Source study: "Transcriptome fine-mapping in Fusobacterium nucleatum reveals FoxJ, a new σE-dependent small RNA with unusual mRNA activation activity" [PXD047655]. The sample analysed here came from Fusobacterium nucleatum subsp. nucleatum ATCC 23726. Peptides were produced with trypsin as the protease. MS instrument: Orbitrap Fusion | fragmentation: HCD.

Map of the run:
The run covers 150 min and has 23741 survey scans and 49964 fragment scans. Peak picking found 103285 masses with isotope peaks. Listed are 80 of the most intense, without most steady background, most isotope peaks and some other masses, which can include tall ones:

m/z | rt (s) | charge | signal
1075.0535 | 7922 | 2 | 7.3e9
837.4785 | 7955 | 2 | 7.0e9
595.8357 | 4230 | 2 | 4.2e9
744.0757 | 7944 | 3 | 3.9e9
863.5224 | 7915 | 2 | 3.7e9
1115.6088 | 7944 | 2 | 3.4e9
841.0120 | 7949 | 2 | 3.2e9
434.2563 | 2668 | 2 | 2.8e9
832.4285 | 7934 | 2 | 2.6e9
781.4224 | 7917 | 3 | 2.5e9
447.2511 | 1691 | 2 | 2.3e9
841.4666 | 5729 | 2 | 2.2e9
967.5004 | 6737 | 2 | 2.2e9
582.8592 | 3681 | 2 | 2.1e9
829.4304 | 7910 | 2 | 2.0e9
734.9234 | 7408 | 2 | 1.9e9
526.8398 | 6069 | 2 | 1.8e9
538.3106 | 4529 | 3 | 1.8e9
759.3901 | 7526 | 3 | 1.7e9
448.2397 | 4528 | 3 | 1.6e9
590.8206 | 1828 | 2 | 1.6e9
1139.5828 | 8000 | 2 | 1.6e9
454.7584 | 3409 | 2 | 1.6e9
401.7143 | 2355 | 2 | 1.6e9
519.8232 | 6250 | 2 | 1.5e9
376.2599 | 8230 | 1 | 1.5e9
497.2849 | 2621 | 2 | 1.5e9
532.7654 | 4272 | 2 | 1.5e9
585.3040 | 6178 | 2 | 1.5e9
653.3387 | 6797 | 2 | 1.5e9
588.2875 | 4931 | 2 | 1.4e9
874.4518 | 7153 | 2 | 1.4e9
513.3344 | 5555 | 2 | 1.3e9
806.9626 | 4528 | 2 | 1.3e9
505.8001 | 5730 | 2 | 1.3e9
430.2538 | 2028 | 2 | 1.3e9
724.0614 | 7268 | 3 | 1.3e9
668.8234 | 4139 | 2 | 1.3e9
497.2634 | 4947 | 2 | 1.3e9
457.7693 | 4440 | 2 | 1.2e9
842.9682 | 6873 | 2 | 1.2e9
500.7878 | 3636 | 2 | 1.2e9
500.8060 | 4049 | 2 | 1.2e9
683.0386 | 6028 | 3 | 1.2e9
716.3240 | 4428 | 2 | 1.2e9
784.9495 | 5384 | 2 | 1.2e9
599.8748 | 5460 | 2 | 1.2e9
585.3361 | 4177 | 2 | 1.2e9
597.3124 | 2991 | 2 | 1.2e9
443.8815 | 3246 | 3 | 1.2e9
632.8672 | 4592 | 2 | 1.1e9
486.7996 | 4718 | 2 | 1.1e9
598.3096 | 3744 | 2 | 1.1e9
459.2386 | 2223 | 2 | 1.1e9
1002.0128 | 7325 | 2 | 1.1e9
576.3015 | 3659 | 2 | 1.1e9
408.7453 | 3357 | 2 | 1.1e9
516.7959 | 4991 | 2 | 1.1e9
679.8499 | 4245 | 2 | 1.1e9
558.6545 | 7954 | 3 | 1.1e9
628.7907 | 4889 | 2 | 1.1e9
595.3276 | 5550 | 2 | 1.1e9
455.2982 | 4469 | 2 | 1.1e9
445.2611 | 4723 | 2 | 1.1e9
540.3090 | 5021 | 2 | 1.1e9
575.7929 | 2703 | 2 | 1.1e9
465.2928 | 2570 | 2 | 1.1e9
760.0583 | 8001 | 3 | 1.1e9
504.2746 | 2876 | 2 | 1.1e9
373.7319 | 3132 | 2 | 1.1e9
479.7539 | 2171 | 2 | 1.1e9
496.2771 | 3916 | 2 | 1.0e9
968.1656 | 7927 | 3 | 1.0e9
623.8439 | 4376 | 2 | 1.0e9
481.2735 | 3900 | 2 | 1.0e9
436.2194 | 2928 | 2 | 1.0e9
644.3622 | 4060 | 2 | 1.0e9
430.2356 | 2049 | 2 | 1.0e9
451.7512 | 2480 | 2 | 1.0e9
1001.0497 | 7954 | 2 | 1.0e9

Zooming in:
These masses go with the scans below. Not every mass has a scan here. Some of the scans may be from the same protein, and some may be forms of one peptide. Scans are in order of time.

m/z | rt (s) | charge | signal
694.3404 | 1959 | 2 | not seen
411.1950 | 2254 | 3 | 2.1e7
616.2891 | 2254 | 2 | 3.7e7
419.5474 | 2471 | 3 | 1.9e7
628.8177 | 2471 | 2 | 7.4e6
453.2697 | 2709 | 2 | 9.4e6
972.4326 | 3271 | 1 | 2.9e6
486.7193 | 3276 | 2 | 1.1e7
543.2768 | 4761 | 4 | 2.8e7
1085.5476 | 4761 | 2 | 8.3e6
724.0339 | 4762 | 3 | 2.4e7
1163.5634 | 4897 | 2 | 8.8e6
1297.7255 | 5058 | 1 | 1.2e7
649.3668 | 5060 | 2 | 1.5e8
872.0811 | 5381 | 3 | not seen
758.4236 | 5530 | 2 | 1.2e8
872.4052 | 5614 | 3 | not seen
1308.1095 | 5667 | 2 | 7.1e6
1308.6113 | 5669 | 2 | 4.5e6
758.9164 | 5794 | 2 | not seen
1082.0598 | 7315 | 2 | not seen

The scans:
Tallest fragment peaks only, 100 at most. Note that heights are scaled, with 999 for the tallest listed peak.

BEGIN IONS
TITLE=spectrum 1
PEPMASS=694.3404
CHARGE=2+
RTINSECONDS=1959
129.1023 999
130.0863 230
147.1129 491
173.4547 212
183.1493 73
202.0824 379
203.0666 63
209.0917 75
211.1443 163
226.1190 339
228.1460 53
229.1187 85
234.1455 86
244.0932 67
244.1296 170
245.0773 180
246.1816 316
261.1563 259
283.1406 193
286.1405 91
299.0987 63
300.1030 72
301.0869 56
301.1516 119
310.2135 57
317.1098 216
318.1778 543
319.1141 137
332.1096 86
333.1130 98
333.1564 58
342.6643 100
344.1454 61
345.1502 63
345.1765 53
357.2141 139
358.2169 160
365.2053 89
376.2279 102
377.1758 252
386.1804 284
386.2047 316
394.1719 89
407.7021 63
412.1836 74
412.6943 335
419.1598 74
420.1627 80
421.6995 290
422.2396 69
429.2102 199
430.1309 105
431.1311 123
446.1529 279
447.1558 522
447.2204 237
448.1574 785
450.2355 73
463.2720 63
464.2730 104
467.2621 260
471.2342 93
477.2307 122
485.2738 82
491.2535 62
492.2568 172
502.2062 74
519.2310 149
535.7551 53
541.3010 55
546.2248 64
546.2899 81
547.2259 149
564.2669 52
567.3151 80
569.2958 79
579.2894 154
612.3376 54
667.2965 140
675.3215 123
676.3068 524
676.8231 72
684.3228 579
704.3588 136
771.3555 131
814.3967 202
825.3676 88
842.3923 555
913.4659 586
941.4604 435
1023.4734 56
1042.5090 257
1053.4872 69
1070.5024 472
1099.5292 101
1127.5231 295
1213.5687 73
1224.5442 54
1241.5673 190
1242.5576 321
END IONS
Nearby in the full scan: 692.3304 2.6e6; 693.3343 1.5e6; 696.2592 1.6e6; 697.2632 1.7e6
Matches:
  RAHGFDSAVEGNK (prob. 99%)
From: Nicotinate phosphoribosyltransferase (pncB, D5RBZ8)
Assigned peaks:
  129.10 y(1)-18
  130.09 y(1)-17
  147.11 y(1)
  228.15 b(2)
  244.13 y(2)-17
  261.16 y(2)
  286.14 VEG internal
  301.15 y(3)-17
  318.18 y(3)
  342.66 b(6)^2+
  365.21 b(3)
  377.18 b(7)-18^2+
  386.18 b(7)^2+
  412.69 b(8)-18^2+
  421.70 b(8)^2+
  429.21 y(4)-18
  447.22 y(4)
  471.23 b(9)^2+
  535.76 b(10)^2+
  541.30 a(5)
  546.29 y(5)
  564.27 b(11)^2+
  569.30 b(5)
  667.30 b(6)-17
  684.32 b(6)
  704.36 y(7)
  771.36 b(7)
  814.40 a(8)
  825.37 b(8)-17
  842.39 b(8)
  913.47 a(9)
  941.46 b(9)
  1023.47 y(10)
  1042.51 a(10)
  1070.50 b(10)
  1099.53 a(11)
  1127.52 b(11)
  1213.57 y(12)-18
  1224.54 b(12)-17
  1241.57 b(12)

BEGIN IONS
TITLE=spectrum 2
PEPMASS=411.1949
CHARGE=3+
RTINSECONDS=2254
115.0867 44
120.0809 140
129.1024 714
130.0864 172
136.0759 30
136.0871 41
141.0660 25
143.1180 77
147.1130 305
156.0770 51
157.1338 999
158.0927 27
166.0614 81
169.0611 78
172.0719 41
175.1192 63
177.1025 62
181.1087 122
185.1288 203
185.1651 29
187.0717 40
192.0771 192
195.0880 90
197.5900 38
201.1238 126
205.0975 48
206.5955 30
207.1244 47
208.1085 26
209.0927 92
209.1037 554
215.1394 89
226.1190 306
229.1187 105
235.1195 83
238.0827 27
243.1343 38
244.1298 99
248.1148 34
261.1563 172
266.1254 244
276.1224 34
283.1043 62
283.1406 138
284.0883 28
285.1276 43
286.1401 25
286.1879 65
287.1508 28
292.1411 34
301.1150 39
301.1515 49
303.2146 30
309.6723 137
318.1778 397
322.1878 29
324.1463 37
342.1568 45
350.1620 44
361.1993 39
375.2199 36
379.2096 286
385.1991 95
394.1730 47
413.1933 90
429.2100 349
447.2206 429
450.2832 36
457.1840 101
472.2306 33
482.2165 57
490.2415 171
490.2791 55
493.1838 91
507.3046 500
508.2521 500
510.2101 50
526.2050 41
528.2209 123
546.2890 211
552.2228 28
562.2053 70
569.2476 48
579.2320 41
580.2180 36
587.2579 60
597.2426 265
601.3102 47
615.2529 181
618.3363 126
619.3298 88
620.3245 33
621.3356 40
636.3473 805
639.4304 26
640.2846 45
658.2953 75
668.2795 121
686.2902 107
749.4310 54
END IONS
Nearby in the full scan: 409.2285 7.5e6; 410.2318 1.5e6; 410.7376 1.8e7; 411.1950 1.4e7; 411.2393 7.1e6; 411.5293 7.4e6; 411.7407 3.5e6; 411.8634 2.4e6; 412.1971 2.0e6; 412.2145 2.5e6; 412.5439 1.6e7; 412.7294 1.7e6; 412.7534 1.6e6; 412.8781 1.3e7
Compared with scan 1, the neutral mass is about 156.10 Da lighter. Shared peaks include scan 1's y(1), y(2), y(3), y(4) and y(5). Moved by the same mass: that scan's b(3) to 209.10 (b(2) here), b(5) to 413.19 (b(4) here), b(6) to 528.22 (b(5) here), b(7) to 615.25 (b(6) here), b(8) to 686.29 (b(7) here).
Matches:
  AHGFDSAVEGNK (prob. 99%)
From: Nicotinate phosphoribosyltransferase (pncB, D5RBZ8)
Assigned peaks:
  120.08 imm F
  129.10 y(1)-18
  130.09 y(1)-17
  147.11 y(1)
  181.11 a(2)
  209.10 b(2)
  244.13 y(2)-17
  248.11 b(3)-18
  261.16 y(2)
  266.13 b(3)
  283.10 EGN-18 internal
  286.14 VEG internal
  301.12 EGN internal
  301.15 y(3)-17
  318.18 y(3)
  342.16 HGF internal
  385.20 a(4)
  413.19 b(4)
  429.21 y(4)-18
  447.22 y(4)
  457.18 HGFD internal
  510.21 b(5)-18
  528.22 b(5)
  546.29 y(5)
  587.26 a(6)
  597.24 b(6)-18
  615.25 b(6)
  658.30 a(7)
  668.28 b(7)-18
  686.29 b(7)

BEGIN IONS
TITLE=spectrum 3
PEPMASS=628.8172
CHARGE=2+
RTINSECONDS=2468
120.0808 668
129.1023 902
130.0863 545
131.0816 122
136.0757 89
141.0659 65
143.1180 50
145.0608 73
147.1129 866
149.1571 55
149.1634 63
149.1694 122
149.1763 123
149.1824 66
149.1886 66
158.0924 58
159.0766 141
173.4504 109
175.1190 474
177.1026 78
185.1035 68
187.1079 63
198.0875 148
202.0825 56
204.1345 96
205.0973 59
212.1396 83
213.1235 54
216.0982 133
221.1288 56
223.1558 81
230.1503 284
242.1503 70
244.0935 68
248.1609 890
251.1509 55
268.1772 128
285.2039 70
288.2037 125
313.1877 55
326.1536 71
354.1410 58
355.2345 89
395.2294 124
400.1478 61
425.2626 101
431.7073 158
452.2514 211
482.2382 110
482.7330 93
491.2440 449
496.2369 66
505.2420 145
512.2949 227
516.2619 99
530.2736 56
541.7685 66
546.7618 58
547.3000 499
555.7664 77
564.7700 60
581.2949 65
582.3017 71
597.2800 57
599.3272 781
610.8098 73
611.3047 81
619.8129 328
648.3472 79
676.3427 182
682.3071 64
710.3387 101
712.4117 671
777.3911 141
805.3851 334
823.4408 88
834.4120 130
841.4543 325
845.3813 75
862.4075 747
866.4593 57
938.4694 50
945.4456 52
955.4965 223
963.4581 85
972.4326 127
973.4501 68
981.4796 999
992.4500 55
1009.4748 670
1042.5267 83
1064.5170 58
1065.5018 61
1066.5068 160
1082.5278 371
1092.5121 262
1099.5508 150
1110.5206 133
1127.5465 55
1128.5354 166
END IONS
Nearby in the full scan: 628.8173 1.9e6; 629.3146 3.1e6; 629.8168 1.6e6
Matches:
  KRFDEEGFTK (prob. 99%)
From: Nicotinate phosphoribosyltransferase (pncB, D5RBZ8)
Assigned peaks:
  120.08 imm F
  129.10 y(1)-18
  130.09 y(1)-17
  147.11 y(1)
  177.10 GF-28 internal
  205.10 GF internal
  230.15 y(2)-18
  248.16 y(2)
  268.18 b(2)-17
  285.20 b(2)
  395.23 y(3)
  431.71 b(7)^2+
  452.25 y(4)
  496.24 b(8)-18^2+
  505.24 b(8)^2+
  530.27 b(4)-17
  546.76 b(9)-18^2+
  547.30 b(4)
  555.77 b(9)^2+
  564.77 y(9)^2+
  581.29 y(5)
  619.81 precursor-18^2+
  648.35 a(5)
  676.34 b(5)
  710.34 y(6)
  777.39 a(6)
  805.39 b(6)
  834.41 a(7)
  845.38 b(7)-17
  862.41 b(7)
  972.43 y(8)
  981.48 a(8)
  992.45 b(8)-17
  1009.47 b(8)
  1082.53 a(9)
  1092.51 b(9)-18
  1110.52 b(9)
  1128.54 y(9)
Further peaks fit a co-eluting peptide: ASGSNELSSHIR/2 at m/z 629.32, with b(2) 159.08, y(1) 175.12, b(3) 216.10, y(2) 288.20, y(3) 425.26, y(4) 512.29, y(5) 599.33, y(6) 712.41, y(7) 841.45, y(8) 955.50, y(9) 1042.53, y(10) 1099.55

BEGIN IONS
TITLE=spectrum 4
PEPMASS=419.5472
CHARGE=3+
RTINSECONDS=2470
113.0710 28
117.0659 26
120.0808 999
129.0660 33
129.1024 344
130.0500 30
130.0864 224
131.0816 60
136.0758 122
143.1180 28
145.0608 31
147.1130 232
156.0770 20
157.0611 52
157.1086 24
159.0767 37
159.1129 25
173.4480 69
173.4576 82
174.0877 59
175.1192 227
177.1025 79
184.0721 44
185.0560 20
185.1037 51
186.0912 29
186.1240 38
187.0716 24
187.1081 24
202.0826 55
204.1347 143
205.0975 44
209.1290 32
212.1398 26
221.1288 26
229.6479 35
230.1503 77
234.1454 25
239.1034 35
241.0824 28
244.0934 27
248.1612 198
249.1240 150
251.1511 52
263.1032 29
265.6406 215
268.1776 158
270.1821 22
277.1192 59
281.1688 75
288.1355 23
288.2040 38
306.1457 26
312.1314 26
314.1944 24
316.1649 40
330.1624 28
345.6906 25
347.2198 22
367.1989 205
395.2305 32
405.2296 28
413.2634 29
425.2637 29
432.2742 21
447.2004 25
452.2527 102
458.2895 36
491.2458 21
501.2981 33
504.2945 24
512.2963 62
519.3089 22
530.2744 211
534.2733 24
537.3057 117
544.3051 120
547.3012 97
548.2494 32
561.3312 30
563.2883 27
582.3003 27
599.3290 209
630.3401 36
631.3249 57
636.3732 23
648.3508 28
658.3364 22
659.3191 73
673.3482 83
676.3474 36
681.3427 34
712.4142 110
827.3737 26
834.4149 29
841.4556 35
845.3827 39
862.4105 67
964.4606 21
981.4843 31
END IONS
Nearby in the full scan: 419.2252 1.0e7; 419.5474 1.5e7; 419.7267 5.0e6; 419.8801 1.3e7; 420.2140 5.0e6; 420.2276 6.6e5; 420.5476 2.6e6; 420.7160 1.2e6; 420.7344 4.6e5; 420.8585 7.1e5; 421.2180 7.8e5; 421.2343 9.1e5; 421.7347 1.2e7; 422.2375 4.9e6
The same neutral mass as scan 3, at another charge and at about the same time. The peaks in common include that scan's b(4), b(5), b(7), y(1), y(2), y(3) and y(4).
Matches:
  KRFDEEGFTK (prob. 99%)
From: Nicotinate phosphoribosyltransferase (pncB, D5RBZ8)
Assigned peaks:
  120.08 imm F
  129.10 y(1)-18
  130.09 y(1)-17
  147.11 y(1)
  177.10 GF-28 internal
  187.07 EG internal
  205.10 GF internal
  221.13 FT-28 internal
  230.15 y(2)-18
  248.16 y(2)
  249.12 FT internal
  263.10 FD internal
  265.64 b(4)-17^2+
  268.18 b(2)-17
  288.14 GFT-18 internal
  306.15 GFT internal
  330.16 b(5)-17^2+
  395.23 y(3)
  432.27 b(3)
  452.25 y(4)
  519.31 a(4)
  530.27 b(4)-17
  547.30 b(4)
  548.25 RFDE internal
  563.29 y(5)-18
  648.35 a(5)
  658.34 b(5)-18
  659.32 b(5)-17
  676.35 b(5)
  834.41 a(7)
  845.38 b(7)-17
  862.41 b(7)
Further peaks fit a co-eluting peptide: ASGSNELSSHIR/3 at m/z 419.88, with b(2) 159.08, y(1) 175.12, y(2) 288.20, y(3) 425.26, y(4) 512.30, y(5) 599.33, y(6) 712.41, y(7) 841.46

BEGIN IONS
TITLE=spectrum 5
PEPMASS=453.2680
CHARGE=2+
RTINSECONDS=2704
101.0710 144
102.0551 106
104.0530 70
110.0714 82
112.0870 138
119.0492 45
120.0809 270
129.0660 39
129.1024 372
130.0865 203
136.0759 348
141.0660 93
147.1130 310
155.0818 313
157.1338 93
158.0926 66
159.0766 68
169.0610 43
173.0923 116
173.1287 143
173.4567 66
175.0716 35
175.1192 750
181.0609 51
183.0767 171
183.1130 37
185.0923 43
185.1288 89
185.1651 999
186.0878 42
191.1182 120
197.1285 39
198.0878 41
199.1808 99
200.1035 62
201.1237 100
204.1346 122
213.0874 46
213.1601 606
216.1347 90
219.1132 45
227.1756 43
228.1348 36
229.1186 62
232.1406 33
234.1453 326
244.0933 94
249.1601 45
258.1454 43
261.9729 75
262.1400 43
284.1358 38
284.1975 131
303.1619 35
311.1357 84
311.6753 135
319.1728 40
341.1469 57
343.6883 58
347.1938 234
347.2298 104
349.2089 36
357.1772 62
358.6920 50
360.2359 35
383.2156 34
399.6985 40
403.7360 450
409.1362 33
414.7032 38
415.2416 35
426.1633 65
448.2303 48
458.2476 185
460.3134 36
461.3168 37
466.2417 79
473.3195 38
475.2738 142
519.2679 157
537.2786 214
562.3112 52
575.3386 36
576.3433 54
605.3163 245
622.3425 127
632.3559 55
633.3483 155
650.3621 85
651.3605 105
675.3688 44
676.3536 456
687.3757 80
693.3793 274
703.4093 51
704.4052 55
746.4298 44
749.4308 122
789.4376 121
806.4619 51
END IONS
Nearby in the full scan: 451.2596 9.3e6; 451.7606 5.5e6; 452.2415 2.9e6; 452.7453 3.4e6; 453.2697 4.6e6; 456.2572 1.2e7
Matches:
  VLAFGSRR (prob. 98%)
From: Nicotinate phosphoribosyltransferase (pncB, D5RBZ8)
Assigned peaks:
  112.09 imm R-17
  120.08 imm F
  157.13 LA-28 internal
  158.09 y(1)-17
  175.12 y(1)
  185.13 LA internal
  185.17 a(2)
  191.12 AF-28 internal
  213.16 b(2)
  219.11 AF internal
  284.20 b(3)
  303.16 y(5)-17^2+
  311.68 y(5)^2+
  347.19 y(6)^2+
  403.74 y(7)^2+
  448.23 FGSR internal
  458.25 y(4)-17
  475.27 y(4)
  605.32 y(5)-17
  622.34 y(5)
  675.37 y(6)-18
  676.35 y(6)-17
  693.38 y(6)
  789.44 y(7)-17
  806.46 y(7)

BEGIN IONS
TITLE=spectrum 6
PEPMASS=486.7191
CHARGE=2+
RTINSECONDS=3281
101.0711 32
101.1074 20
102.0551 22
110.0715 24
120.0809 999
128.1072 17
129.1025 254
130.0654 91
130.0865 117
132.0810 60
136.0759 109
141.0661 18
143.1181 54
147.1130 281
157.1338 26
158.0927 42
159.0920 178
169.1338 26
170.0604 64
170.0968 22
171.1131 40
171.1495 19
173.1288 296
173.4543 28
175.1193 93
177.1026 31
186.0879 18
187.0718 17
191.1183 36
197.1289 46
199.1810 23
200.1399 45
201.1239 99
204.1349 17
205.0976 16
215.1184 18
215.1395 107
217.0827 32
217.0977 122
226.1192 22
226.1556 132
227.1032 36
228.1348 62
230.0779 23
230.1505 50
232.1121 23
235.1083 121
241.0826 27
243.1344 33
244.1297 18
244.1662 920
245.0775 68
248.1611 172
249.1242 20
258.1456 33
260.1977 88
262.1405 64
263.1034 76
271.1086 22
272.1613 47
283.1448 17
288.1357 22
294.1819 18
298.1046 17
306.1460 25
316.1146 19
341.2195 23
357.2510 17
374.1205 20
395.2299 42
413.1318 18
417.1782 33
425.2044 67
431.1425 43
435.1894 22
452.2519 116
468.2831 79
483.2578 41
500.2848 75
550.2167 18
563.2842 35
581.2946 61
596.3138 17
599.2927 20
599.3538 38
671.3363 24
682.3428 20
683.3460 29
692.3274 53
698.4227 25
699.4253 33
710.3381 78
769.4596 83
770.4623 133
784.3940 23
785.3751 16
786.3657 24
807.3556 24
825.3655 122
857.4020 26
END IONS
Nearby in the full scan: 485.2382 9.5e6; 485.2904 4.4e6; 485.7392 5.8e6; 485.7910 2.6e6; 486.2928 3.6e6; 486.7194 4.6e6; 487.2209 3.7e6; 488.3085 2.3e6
Relative to scan 4, the neutral mass is about 284.20 Da lighter. The peaks in common include scan 4's y(1), y(2), y(3) and y(4). Moved by the same mass: scan 4's b(4) to 263.10 (b(2) here).
Matches:
  FDEEGFTK (prob. 99%)
From: Nicotinate phosphoribosyltransferase (pncB, D5RBZ8)
Assigned peaks:
  101.11 imm K
  102.06 imm E
  120.08 imm F
  129.10 y(1)-18
  130.09 y(1)-17
  147.11 y(1)
  230.15 y(2)-18
  235.11 a(2)
  248.16 y(2)
  263.10 b(2)
  288.14 GFT-18 internal
  298.10 EEG-18 internal
  306.15 GFT internal
  316.11 EEG internal
  374.12 DEE internal
  395.23 y(3)
  431.14 DEEG internal
  435.19 EGFT internal
  452.25 y(4)
  563.28 y(5)-18
  581.29 y(5)
  692.33 y(6)-18
  710.34 y(6)
  807.36 y(7)-18
  825.37 y(7)
Further peaks fit a co-eluting peptide: TVAVVPVER/2 at m/z 485.29, with y(1) 175.12, b(2) 201.12, b(3) 272.16, y(4) 500.28, y(5) 599.35, y(6) 698.42, y(7) 769.46

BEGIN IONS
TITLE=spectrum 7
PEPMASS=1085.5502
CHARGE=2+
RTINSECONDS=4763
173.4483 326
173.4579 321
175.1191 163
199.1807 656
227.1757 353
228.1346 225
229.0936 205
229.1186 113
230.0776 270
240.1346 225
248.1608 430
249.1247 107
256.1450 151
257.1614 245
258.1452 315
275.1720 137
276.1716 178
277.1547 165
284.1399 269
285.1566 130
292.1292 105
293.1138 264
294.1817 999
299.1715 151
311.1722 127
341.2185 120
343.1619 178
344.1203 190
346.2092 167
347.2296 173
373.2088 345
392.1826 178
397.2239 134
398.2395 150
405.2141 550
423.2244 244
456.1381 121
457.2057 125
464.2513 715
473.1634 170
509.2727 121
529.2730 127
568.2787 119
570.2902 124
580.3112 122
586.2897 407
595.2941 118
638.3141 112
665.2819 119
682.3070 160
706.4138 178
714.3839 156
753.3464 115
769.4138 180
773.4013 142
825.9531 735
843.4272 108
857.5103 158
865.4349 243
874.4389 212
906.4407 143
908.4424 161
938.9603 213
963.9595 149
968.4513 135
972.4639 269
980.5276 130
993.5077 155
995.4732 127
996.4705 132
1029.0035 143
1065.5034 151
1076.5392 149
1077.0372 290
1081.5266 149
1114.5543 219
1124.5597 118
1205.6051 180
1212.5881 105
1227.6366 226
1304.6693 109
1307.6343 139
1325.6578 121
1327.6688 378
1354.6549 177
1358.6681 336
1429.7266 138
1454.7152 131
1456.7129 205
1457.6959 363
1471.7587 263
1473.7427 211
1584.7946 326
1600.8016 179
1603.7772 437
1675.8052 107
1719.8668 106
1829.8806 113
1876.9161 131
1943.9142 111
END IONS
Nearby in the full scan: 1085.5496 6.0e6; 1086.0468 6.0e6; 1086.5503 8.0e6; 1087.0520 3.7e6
Matches:
  LLNNDELMIRDEKYEFK (prob. 99%)
From: Nicotinate phosphoribosyltransferase (pncB, D5RBZ8)
Assigned peaks:
  199.18 a(2)
  227.18 b(2)
  228.13 LN internal
  229.09 NN internal
  230.08 ND internal
  240.13 EK-18 internal
  258.15 EK internal
  276.17 y(2)-18
  277.15 y(2)-17
  293.11 YE internal
  294.18 y(2)
  341.22 b(3)
  344.12 NND internal
  405.21 y(3)-18
  423.22 y(3)
  457.21 LNND internal
  473.16 NNDE internal
  529.27 RDEK internal
  568.28 y(4)-18
  570.29 b(5)
  586.29 y(4)
  682.31 b(6)-17
  714.38 y(5)
  843.43 y(6)
  865.43 b(14)-18^2+
  874.44 b(14)^2+
  906.44 y(14)-18^2+
  938.96 b(15)^2+
  963.96 y(15)-17^2+
  972.46 y(15)^2+
  1029.00 y(16)^2+
  1076.54 precursor-18^2+
  1077.04 precursor-17^2+
  1114.55 y(8)
  1227.64 y(9)
  1327.67 b(11)
  1358.67 y(10)
  1456.71 b(12)
  1471.76 y(11)
  1584.79 b(13)
  1600.80 y(12)
  1829.88 y(14)
  1876.92 b(15)
  1943.91 y(15)
Further peaks fit a co-eluting peptide: GALDNLTETEKLEDEYAQK/2 at m/z 1084.03, with y(2) 275.17, y(3) 346.21, y(4) 509.27, y(5) 638.31, y(6) 753.35, y(8) 995.47

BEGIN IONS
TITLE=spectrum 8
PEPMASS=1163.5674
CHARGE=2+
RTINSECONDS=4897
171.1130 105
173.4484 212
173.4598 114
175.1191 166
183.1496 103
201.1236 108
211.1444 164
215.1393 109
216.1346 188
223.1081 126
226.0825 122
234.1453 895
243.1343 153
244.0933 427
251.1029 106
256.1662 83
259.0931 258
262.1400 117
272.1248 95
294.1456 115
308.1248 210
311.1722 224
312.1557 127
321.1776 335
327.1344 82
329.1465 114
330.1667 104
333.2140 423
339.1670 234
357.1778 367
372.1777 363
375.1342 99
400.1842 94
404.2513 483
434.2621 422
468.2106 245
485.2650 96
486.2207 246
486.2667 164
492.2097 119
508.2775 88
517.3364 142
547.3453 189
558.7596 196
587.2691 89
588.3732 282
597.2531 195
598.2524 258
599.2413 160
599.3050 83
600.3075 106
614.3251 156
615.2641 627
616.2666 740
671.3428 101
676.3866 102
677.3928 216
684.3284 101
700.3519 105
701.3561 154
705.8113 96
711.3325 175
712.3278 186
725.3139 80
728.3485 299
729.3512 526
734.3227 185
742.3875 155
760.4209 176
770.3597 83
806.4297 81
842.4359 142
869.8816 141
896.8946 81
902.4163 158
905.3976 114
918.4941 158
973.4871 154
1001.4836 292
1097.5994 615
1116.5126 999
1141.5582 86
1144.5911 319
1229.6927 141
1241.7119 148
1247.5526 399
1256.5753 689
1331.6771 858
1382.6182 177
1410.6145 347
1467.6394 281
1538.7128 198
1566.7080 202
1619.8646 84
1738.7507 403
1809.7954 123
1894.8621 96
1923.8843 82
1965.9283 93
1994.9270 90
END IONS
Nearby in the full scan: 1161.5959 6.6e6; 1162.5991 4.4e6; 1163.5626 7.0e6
Matches:
  SLREQGAC[Carbamidomethyl]VDMYGVGDAIAVSK (prob. 99%)
From: Nicotinate phosphoribosyltransferase (pncB, D5RBZ8)
Assigned peaks:
  201.12 b(2)
  216.13 y(2)-18
  234.15 y(2)
  244.09 GDA internal
  256.17 AIA internal
  272.12 VGD internal
  329.15 GVGD internal
  333.21 y(3)
  357.18 GDAI internal
  375.13 C[Carbamidomethyl]VD internal
  404.25 y(4)
  486.27 b(4)
  517.34 y(5)
  588.37 y(6)
  614.33 b(5)
  671.34 b(6)
  705.81 b(12)^2+
  725.31 b(13)-18^2+
  734.32 b(13)^2+
  742.39 b(7)
  760.42 y(8)
  869.88 b(16)^2+
  896.89 b(17)-17^2+
  902.42 b(8)
  905.40 b(17)^2+
  973.49 a(9)
  1001.48 b(9)
  1116.51 b(10)
  1247.55 b(11)
  1382.62 a(12)
  1410.61 b(12)
  1467.64 b(13)
  1538.71 a(14)
  1566.71 b(14)
  1738.75 b(16)
  1809.80 b(17)

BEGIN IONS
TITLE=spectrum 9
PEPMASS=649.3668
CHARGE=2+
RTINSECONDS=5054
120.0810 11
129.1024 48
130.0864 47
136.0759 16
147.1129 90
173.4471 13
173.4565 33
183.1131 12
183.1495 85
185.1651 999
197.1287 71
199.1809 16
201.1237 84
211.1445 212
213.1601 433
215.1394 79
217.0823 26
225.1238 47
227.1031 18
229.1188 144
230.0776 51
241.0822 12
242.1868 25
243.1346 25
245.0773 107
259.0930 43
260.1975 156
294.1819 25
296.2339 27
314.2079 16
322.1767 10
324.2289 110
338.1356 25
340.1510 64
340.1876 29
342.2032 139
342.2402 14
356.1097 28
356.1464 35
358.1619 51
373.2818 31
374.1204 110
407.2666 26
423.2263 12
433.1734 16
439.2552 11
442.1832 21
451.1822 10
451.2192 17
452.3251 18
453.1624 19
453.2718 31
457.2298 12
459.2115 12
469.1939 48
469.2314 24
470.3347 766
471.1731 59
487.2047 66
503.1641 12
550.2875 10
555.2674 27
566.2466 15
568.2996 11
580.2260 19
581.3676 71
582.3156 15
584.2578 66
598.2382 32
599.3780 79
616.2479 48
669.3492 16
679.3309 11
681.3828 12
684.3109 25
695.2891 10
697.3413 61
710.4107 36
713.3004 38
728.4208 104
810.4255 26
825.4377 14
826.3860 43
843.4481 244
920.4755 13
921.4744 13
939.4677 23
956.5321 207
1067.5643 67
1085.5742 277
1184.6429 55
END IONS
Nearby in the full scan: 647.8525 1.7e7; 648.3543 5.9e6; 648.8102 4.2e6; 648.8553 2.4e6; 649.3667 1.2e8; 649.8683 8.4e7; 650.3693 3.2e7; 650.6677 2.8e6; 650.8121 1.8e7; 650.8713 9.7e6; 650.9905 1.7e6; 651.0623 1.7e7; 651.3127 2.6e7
Matches:
  IVELDEEPLIK (prob. 99%)
From: Nicotinate phosphoribosyltransferase (pncB, D5RBZ8)
Assigned peaks:
  129.10 y(1)-18
  130.09 y(1)-17
  147.11 y(1)
  183.15 PL-28 internal
  185.17 a(2)
  201.12 VE-28 internal
  211.14 PL internal
  213.16 b(2)
  215.14 EL-28 internal
  217.08 DE-28 internal
  225.12 EL-18 internal
  227.10 EP internal
  229.12 VE internal
  241.08 EE-18 internal
  242.19 y(2)-18
  243.13 EL internal
  245.08 DE internal
  259.09 EE internal
  260.20 y(2)
  314.21 a(3)
  322.18 EPL-18 internal
  324.23 PLI internal
  338.14 EEP-18 internal
  340.15 ELD-18 internal
  340.19 EPL internal
  342.20 b(3)
  356.11 DEE-18 internal
  356.15 EEP internal
  358.16 ELD internal
  373.28 y(3)
  374.12 DEE internal
  452.33 y(4)-18
  453.27 EPLI internal
  457.23 VELD internal
  469.23 EEPL internal
  470.33 y(4)
  471.17 DEEP internal
  487.20 ELDE internal
  581.37 y(5)-18
  599.38 y(5)
  710.41 y(6)-18
  728.42 y(6)
  825.44 y(7)-18
  843.45 y(7)
  956.53 y(8)
  1067.56 y(9)-18
  1085.57 y(9)
  1184.64 y(10)

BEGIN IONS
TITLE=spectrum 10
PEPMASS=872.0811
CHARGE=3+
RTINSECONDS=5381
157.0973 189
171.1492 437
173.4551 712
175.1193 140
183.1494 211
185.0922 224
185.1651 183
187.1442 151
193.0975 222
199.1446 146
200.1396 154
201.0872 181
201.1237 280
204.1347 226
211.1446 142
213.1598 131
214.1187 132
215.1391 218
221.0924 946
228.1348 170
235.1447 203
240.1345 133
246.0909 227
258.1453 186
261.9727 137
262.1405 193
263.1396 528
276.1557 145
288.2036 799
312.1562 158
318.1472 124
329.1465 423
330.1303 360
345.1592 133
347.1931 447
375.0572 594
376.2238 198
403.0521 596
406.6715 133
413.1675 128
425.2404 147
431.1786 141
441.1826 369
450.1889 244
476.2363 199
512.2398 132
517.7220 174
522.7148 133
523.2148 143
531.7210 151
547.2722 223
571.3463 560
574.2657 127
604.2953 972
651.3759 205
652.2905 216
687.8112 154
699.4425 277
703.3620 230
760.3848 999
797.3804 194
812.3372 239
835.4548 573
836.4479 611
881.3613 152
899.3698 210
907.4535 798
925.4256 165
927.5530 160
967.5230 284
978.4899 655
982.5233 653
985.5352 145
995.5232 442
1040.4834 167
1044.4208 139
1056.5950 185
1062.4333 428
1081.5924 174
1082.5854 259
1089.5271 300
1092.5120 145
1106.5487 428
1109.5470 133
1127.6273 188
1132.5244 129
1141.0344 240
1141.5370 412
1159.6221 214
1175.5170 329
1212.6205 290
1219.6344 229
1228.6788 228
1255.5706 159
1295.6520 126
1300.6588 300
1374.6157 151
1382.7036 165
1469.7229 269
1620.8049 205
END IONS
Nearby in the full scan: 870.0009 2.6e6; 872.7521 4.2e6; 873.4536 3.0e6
Matches:
  YGIPSNGTMSHSYIQAFGVGAEAEK (prob. 99%)
From: Nicotinate phosphoribosyltransferase (pncB, D5RBZ8)
Assigned peaks:
  193.10 a(2)
  214.12 GVG internal
  221.09 b(2)
  228.13 VGA internal
  258.15 y(2)-18
  276.16 y(2)
  329.15 GAEA internal
  330.13 EAE internal
  347.19 y(3)
  476.24 y(4)
  547.27 y(5)
  604.30 y(6)
  703.36 y(7)
  760.38 y(8)
  907.45 y(9)
  978.49 y(10)
  1040.48 y(20)-17^2+
  1089.53 y(11)-17
  1092.51 y(21)^2+
  1106.55 y(11)
  1132.52 y(22)-17^2+
  1141.03 y(22)^2+
  1219.63 y(12)
  1382.70 y(13)
  1469.72 y(14)
Further peaks fit a co-eluting peptide: VYLINTGWSGGAYGTGK/2 at m/z 872.44, with y(2) 204.13, b(2) 263.14, b(3) 376.22, y(9) 797.38, y(12) 1141.54, y(13) 1255.57

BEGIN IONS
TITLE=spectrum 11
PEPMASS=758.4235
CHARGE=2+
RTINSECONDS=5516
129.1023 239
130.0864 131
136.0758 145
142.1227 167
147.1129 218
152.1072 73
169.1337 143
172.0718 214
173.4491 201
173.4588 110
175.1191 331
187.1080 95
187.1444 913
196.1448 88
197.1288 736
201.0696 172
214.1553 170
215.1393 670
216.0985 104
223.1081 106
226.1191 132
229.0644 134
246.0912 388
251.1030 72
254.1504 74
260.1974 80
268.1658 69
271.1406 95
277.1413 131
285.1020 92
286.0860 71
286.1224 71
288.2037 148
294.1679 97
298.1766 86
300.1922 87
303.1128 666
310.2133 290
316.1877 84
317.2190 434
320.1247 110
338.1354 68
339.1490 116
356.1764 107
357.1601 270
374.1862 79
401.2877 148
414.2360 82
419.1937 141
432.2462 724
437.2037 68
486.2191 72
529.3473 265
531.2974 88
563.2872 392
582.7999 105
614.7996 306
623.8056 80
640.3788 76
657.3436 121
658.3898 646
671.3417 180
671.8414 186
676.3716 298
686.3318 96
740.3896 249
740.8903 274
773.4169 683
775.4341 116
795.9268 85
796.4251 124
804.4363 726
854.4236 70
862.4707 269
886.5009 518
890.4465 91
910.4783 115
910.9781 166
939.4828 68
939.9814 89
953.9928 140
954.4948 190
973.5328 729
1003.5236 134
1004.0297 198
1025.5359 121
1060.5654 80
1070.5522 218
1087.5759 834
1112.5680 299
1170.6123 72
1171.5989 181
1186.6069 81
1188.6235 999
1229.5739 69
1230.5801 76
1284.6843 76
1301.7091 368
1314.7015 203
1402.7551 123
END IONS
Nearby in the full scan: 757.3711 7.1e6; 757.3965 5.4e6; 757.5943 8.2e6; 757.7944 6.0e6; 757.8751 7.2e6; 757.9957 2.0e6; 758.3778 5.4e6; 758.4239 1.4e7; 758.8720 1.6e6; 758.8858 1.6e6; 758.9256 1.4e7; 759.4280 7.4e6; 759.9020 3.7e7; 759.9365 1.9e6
Matches:
  ITLTNSLDEQLIR (prob. 99%)
From: Nicotinate phosphoribosyltransferase (pncB, D5RBZ8)
Assigned peaks:
  175.12 y(1)
  187.14 a(2)
  197.13 b(2)-18
  215.14 b(2)
  216.10 TN internal
  288.20 y(2)
  298.18 TLT-18 internal
  310.21 b(3)-18
  316.19 TLT internal
  401.29 y(3)
  486.22 LDEQ internal
  529.35 y(4)
  640.38 y(5)-18
  658.39 y(5)
  773.42 y(6)
  886.50 y(7)
  973.53 y(8)
  1070.55 y(9)-17
  1087.58 y(9)
  1170.61 y(10)-18
  1171.60 y(10)-17
  1188.62 y(10)
  1284.68 y(11)-17
  1301.71 y(11)
  1402.76 y(12)

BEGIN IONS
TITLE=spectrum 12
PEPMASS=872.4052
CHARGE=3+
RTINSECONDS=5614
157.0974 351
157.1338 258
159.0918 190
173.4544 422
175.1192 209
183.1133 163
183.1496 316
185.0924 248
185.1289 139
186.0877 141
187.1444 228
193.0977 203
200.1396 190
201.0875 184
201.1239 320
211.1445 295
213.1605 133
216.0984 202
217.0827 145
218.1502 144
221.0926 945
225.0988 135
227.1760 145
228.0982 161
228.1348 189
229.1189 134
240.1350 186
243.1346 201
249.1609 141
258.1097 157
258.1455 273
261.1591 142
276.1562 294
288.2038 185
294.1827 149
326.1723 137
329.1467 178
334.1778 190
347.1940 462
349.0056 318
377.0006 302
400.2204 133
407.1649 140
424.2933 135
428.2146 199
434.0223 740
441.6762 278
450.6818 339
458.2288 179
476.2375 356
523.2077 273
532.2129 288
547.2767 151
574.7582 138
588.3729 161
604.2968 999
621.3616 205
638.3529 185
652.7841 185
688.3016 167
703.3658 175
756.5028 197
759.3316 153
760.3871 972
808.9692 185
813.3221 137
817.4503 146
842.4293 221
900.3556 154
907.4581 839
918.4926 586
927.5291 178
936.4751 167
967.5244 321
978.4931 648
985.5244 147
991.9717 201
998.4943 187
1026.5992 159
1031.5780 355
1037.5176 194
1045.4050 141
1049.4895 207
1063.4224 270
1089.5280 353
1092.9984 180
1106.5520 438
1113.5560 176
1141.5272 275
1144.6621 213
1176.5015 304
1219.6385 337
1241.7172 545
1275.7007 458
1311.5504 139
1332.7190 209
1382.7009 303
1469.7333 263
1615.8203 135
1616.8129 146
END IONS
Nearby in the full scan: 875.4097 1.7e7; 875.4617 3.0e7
Compared with scan 10, the neutral mass is about 0.97 Da heavier. Recurring here: that scan's y(7), y(8), y(9), y(10), y(11), y(12), y(13) and y(14). Shifted by that mass, divided by the ion's charge: scan 10's y(21)^2+ to 1093.00, y(22)^2+ to 1141.53.
Matches:
  YGIPSN[Deamidated]GTMSHSYIQAFGVGAEAEK (prob. 98%)
From: Nicotinate phosphoribosyltransferase (pncB, D5RBZ8)
Assigned peaks:
  193.10 a(2)
  221.09 b(2)
  228.13 VGA internal
  258.11 GAE internal
  258.15 y(2)-18
  276.16 y(2)
  329.15 GAEA internal
  334.18 b(3)
  347.19 y(3)
  458.23 y(4)-18
  476.24 y(4)
  547.28 y(5)
  604.30 y(6)
  703.37 y(7)
  760.39 y(8)
  907.46 y(9)
  978.49 y(10)
  991.97 y(19)^2+
  1049.49 y(20)^2+
  1089.53 y(11)-17
  1093.00 y(21)^2+
  1106.55 y(11)
  1141.53 y(22)^2+
  1219.64 y(12)
  1382.70 y(13)
  1469.73 y(14)

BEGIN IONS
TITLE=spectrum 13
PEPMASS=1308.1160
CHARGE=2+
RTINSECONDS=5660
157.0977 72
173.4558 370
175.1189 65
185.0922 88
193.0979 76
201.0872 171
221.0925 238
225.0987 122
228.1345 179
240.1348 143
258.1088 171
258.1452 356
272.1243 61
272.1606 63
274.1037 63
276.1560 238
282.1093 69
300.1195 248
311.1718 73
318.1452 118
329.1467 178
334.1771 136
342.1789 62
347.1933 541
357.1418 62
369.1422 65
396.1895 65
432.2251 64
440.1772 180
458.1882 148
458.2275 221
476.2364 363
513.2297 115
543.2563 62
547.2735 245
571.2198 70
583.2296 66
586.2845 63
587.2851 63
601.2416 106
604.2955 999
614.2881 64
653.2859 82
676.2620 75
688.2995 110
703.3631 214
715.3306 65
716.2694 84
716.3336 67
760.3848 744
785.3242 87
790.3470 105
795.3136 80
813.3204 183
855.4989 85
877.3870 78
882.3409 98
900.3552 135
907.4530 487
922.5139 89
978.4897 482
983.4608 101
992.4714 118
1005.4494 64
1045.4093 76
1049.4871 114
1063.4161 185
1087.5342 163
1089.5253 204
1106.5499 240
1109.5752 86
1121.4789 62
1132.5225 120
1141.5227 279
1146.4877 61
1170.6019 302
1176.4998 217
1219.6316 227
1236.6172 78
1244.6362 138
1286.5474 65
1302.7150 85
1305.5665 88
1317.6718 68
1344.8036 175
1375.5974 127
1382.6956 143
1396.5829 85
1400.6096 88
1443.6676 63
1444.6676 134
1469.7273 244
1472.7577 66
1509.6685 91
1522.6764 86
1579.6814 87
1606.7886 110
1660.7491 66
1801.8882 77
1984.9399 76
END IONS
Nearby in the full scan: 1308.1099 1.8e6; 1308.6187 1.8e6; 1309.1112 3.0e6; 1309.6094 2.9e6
Matches:
  YGIPSN[Deamidated]GTMSHSYIQAFGVGAEAEK (prob. 40%)
From: Nicotinate phosphoribosyltransferase (pncB, D5RBZ8), if the peptide is right
Assigned peaks:
  157.10 GV internal
  185.09 PS internal
  193.10 a(2)
  201.09 AE internal
  221.09 b(2)
  225.10 SH internal
  228.13 VGA internal
  258.11 GAE internal
  258.15 y(2)-18
  272.12 AEA internal
  274.10 N[Deamidated]GT internal
  276.16 y(2)
  282.11 PSN[Deamidated]-18 internal
  300.12 PSN[Deamidated] internal
  329.15 GAEA internal
  334.18 b(3)
  347.19 y(3)
  357.14 PSN[Deamidated]G internal
  458.19 PSN[Deamidated]GT internal
  458.23 y(4)-18
  476.24 y(4)
  547.27 y(5)
  586.28 y(6)-18
  604.30 y(6)
  703.36 y(7)
  760.38 y(8)
  907.45 y(9)
  978.49 y(10)
  983.46 y(19)-17^2+
  1049.49 y(20)^2+
  1089.53 y(11)-17
  1106.55 y(11)
  1132.52 y(22)-18^2+
  1141.52 y(22)^2+
  1146.49 b(11)
  1219.63 y(12)
  1382.70 y(13)
  1396.58 b(13)
  1469.73 y(14)
  1509.67 b(14)
  1606.79 y(15)

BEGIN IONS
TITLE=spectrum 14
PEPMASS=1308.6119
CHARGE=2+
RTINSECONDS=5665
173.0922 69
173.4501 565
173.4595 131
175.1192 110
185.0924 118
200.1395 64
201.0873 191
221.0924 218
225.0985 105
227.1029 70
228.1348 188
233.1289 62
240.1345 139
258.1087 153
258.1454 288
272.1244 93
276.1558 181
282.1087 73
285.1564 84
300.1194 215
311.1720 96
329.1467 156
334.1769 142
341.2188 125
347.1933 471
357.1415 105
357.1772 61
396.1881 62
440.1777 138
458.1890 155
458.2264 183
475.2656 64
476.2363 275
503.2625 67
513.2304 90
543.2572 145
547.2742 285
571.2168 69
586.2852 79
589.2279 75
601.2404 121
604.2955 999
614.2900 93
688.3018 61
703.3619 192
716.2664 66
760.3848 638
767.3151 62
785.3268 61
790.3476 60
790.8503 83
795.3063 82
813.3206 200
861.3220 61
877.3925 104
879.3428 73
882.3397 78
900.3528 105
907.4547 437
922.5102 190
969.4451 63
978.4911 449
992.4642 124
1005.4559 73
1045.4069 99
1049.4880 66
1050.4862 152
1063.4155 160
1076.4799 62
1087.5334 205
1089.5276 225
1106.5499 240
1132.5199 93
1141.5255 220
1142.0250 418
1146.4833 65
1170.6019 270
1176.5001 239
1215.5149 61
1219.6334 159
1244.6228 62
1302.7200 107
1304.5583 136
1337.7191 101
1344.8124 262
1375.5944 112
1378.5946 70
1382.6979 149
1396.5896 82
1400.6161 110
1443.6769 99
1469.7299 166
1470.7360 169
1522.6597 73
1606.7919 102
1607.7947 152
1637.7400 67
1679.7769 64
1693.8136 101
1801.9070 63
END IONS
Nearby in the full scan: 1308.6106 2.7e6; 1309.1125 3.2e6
Matches:
  YGIPSN[Deamidated]GTMSHSYIQAFGVGAEAEK picked at isotope +1 (prob. 90%)
From: Nicotinate phosphoribosyltransferase (pncB, D5RBZ8)
Assigned peaks:
  173.09 AE-28 internal
  185.09 PS internal
  201.09 AE internal
  221.09 b(2)
  225.10 SH internal
  228.13 VGA internal
  258.11 GAE internal
  258.15 y(2)-18
  272.12 AEA internal
  276.16 y(2)
  282.11 PSN[Deamidated]-18 internal
  285.16 GVGA internal
  300.12 PSN[Deamidated] internal
  329.15 GAEA internal
  334.18 b(3)
  347.19 y(3)
  357.14 PSN[Deamidated]G internal
  357.18 VGAE internal
  458.19 PSN[Deamidated]GT internal
  458.23 y(4)-18
  476.24 y(4)
  547.27 y(5)
  586.29 y(6)-18
  589.23 PSN[Deamidated]GTM internal
  604.30 y(6)
  703.36 y(7)
  760.38 y(8)
  907.45 y(9)
  978.49 y(10)
  1049.49 y(20)^2+
  1089.53 y(11)-17
  1106.55 y(11)
  1132.52 y(22)-18^2+
  1141.53 y(22)^2+
  1142.03 y(22)^2+ M+1
  1146.48 b(11)
  1215.51 b(12)-18
  1219.63 y(12)
  1382.70 y(13)
  1396.59 b(13)
  1469.73 y(14)
  1470.74 y(14) M+1
  1606.79 y(15)
  1607.79 y(15) M+1
  1637.74 b(15)
  1693.81 y(16)

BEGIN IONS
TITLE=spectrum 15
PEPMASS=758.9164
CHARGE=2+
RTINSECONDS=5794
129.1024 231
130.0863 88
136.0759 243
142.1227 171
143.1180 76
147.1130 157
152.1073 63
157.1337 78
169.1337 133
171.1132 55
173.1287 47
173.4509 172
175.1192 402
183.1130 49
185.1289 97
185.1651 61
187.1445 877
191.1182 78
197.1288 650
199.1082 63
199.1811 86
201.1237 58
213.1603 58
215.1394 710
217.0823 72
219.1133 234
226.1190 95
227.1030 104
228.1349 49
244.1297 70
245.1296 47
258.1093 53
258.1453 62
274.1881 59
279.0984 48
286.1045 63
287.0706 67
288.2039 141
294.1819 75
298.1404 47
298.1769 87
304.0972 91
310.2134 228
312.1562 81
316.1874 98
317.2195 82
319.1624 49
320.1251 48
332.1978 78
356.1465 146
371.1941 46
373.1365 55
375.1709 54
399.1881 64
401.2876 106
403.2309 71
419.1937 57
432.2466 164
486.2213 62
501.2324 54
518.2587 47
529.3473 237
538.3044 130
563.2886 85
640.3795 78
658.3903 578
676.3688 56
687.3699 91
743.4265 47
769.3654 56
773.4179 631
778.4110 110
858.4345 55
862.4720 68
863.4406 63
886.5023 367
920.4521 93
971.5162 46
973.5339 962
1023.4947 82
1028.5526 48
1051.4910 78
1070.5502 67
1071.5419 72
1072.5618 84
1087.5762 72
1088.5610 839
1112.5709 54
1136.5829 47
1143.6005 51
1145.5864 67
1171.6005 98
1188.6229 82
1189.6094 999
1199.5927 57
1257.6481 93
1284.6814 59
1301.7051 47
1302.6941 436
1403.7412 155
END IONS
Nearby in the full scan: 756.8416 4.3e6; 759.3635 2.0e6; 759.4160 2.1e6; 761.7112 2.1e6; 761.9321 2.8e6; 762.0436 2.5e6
Compared with scan 11, the neutral mass is about 0.99 Da heavier. Shared peaks include scan 11's y(1), y(2), y(3), y(4), y(5), y(6), y(7) and y(8). Moved by the same mass: that scan's y(9) to 1088.56, y(10) to 1189.61, y(11) to 1302.69, y(12) to 1403.74.
Matches:
  ITLTN[Deamidated]SLDEQLIR (prob. 99%)
From: Nicotinate phosphoribosyltransferase (pncB, D5RBZ8)
Assigned peaks:
  173.13 SL-28 internal
  175.12 y(1)
  183.11 SL-18 internal
  187.14 a(2)
  197.13 b(2)-18
  201.12 SL internal
  215.14 b(2)
  217.08 TN[Deamidated] internal
  258.11 EQ internal
  288.20 y(2)
  298.18 TLT-18 internal
  310.21 b(3)-18
  316.19 TLT internal
  371.19 EQL internal
  373.14 DEQ internal
  401.29 y(3)
  486.22 LDEQ internal
  529.35 y(4)
  640.38 y(5)-18
  658.39 y(5)
  773.42 y(6)
  886.50 y(7)
  973.53 y(8)
  1070.55 y(9)-18
  1071.54 y(9)-17
  1088.56 y(9)
  1171.60 y(10)-18
  1189.61 y(10)
  1284.68 y(11)-18
  1302.69 y(11)
  1403.74 y(12)

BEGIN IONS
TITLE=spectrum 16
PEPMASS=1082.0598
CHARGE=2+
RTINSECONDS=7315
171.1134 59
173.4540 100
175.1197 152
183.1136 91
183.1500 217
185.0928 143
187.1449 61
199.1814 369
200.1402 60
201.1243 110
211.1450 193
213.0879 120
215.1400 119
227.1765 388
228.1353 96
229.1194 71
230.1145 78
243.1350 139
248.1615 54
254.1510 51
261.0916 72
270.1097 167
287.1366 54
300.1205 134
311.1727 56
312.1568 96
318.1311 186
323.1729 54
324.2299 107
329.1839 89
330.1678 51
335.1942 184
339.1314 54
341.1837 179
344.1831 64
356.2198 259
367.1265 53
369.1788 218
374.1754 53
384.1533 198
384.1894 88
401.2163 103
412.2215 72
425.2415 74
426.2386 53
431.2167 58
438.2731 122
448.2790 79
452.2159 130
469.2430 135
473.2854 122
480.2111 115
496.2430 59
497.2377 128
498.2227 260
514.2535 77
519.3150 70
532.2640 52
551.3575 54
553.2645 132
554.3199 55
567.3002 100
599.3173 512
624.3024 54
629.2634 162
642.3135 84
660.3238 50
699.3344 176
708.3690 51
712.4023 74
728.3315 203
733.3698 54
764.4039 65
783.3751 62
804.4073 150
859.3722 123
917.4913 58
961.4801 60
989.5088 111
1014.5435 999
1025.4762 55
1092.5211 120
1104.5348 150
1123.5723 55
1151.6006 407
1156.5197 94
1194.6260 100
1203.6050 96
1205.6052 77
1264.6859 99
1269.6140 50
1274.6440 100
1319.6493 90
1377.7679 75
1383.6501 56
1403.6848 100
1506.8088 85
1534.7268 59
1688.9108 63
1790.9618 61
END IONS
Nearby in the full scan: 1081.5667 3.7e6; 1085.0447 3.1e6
Matches:
  ILETPILNIMNM[Oxidation]NMAISTK (prob. 75%)
  ILETPILNIM[Oxidation]NMNMAISTK (prob. 5%)
From: Nicotinate phosphoribosyltransferase (pncB, D5RBZ8)
Assigned peaks for the leading candidate:
  199.18 a(2)
  227.18 b(2)
  248.16 y(2)
  335.19 y(3)
  356.22 b(3)
  448.28 y(4)
  519.32 y(5)
  554.32 b(5)
  764.40 y(7)
  961.48 y(9)-64
  1025.48 y(9)
  1092.52 y(10)-64
  1156.52 y(10)
  1205.61 y(11)-64
  1269.61 y(11)
  1319.65 y(12)-64
  1383.65 y(12)

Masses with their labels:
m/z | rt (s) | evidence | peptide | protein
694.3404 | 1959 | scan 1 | RAHGFDSAVEGNK | pncB
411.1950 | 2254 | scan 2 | AHGFDSAVEGNK | pncB
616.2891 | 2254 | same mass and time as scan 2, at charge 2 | AHGFDSAVEGNK | pncB
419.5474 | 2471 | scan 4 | KRFDEEGFTK | pncB
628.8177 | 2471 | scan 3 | KRFDEEGFTK | pncB
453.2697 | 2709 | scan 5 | VLAFGSRR | pncB
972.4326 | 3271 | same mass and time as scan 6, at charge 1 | FDEEGFTK | pncB
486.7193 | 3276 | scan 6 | FDEEGFTK | pncB
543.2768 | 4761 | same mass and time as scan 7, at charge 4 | LLNNDELMIRDEKYEFK | pncB
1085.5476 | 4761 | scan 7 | LLNNDELMIRDEKYEFK | pncB
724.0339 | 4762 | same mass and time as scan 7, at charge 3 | LLNNDELMIRDEKYEFK | pncB
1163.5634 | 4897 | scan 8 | SLREQGAC[Carbamidomethyl]VDMYGVGDAIAVSK | pncB
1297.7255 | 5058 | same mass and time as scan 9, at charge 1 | IVELDEEPLIK | pncB
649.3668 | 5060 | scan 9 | IVELDEEPLIK | pncB
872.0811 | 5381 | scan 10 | YGIPSNGTMSHSYIQAFGVGAEAEK | pncB
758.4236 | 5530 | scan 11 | ITLTNSLDEQLIR | pncB
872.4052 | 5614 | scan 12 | YGIPSN[Deamidated]GTMSHSYIQAFGVGAEAEK | pncB
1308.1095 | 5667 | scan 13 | YGIPSN[Deamidated]GTMSHSYIQAFGVGAEAEK (only a guess) | pncB, if the peptide is right
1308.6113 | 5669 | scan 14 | YGIPSN[Deamidated]GTMSHSYIQAFGVGAEAEK picked at isotope +1 | pncB
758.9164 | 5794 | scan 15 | ITLTN[Deamidated]SLDEQLIR | pncB
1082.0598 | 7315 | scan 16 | ILETPILNIMNM[Oxidation]NMAISTK (site uncertain) | pncB

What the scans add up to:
- Scans 1, 2, 3, 4, 5, 6, 7, 8, 9, 10, 11, 12, 14, 15 and 16: 11 peptides of Nicotinate phosphoribosyltransferase (pncB, D5RBZ8). These scans cover residues 128-146, 159-178, 197-221, 291-300, 303-337, 348-358 and 401-417 of its 501 residues. Scan 13 may belong here too.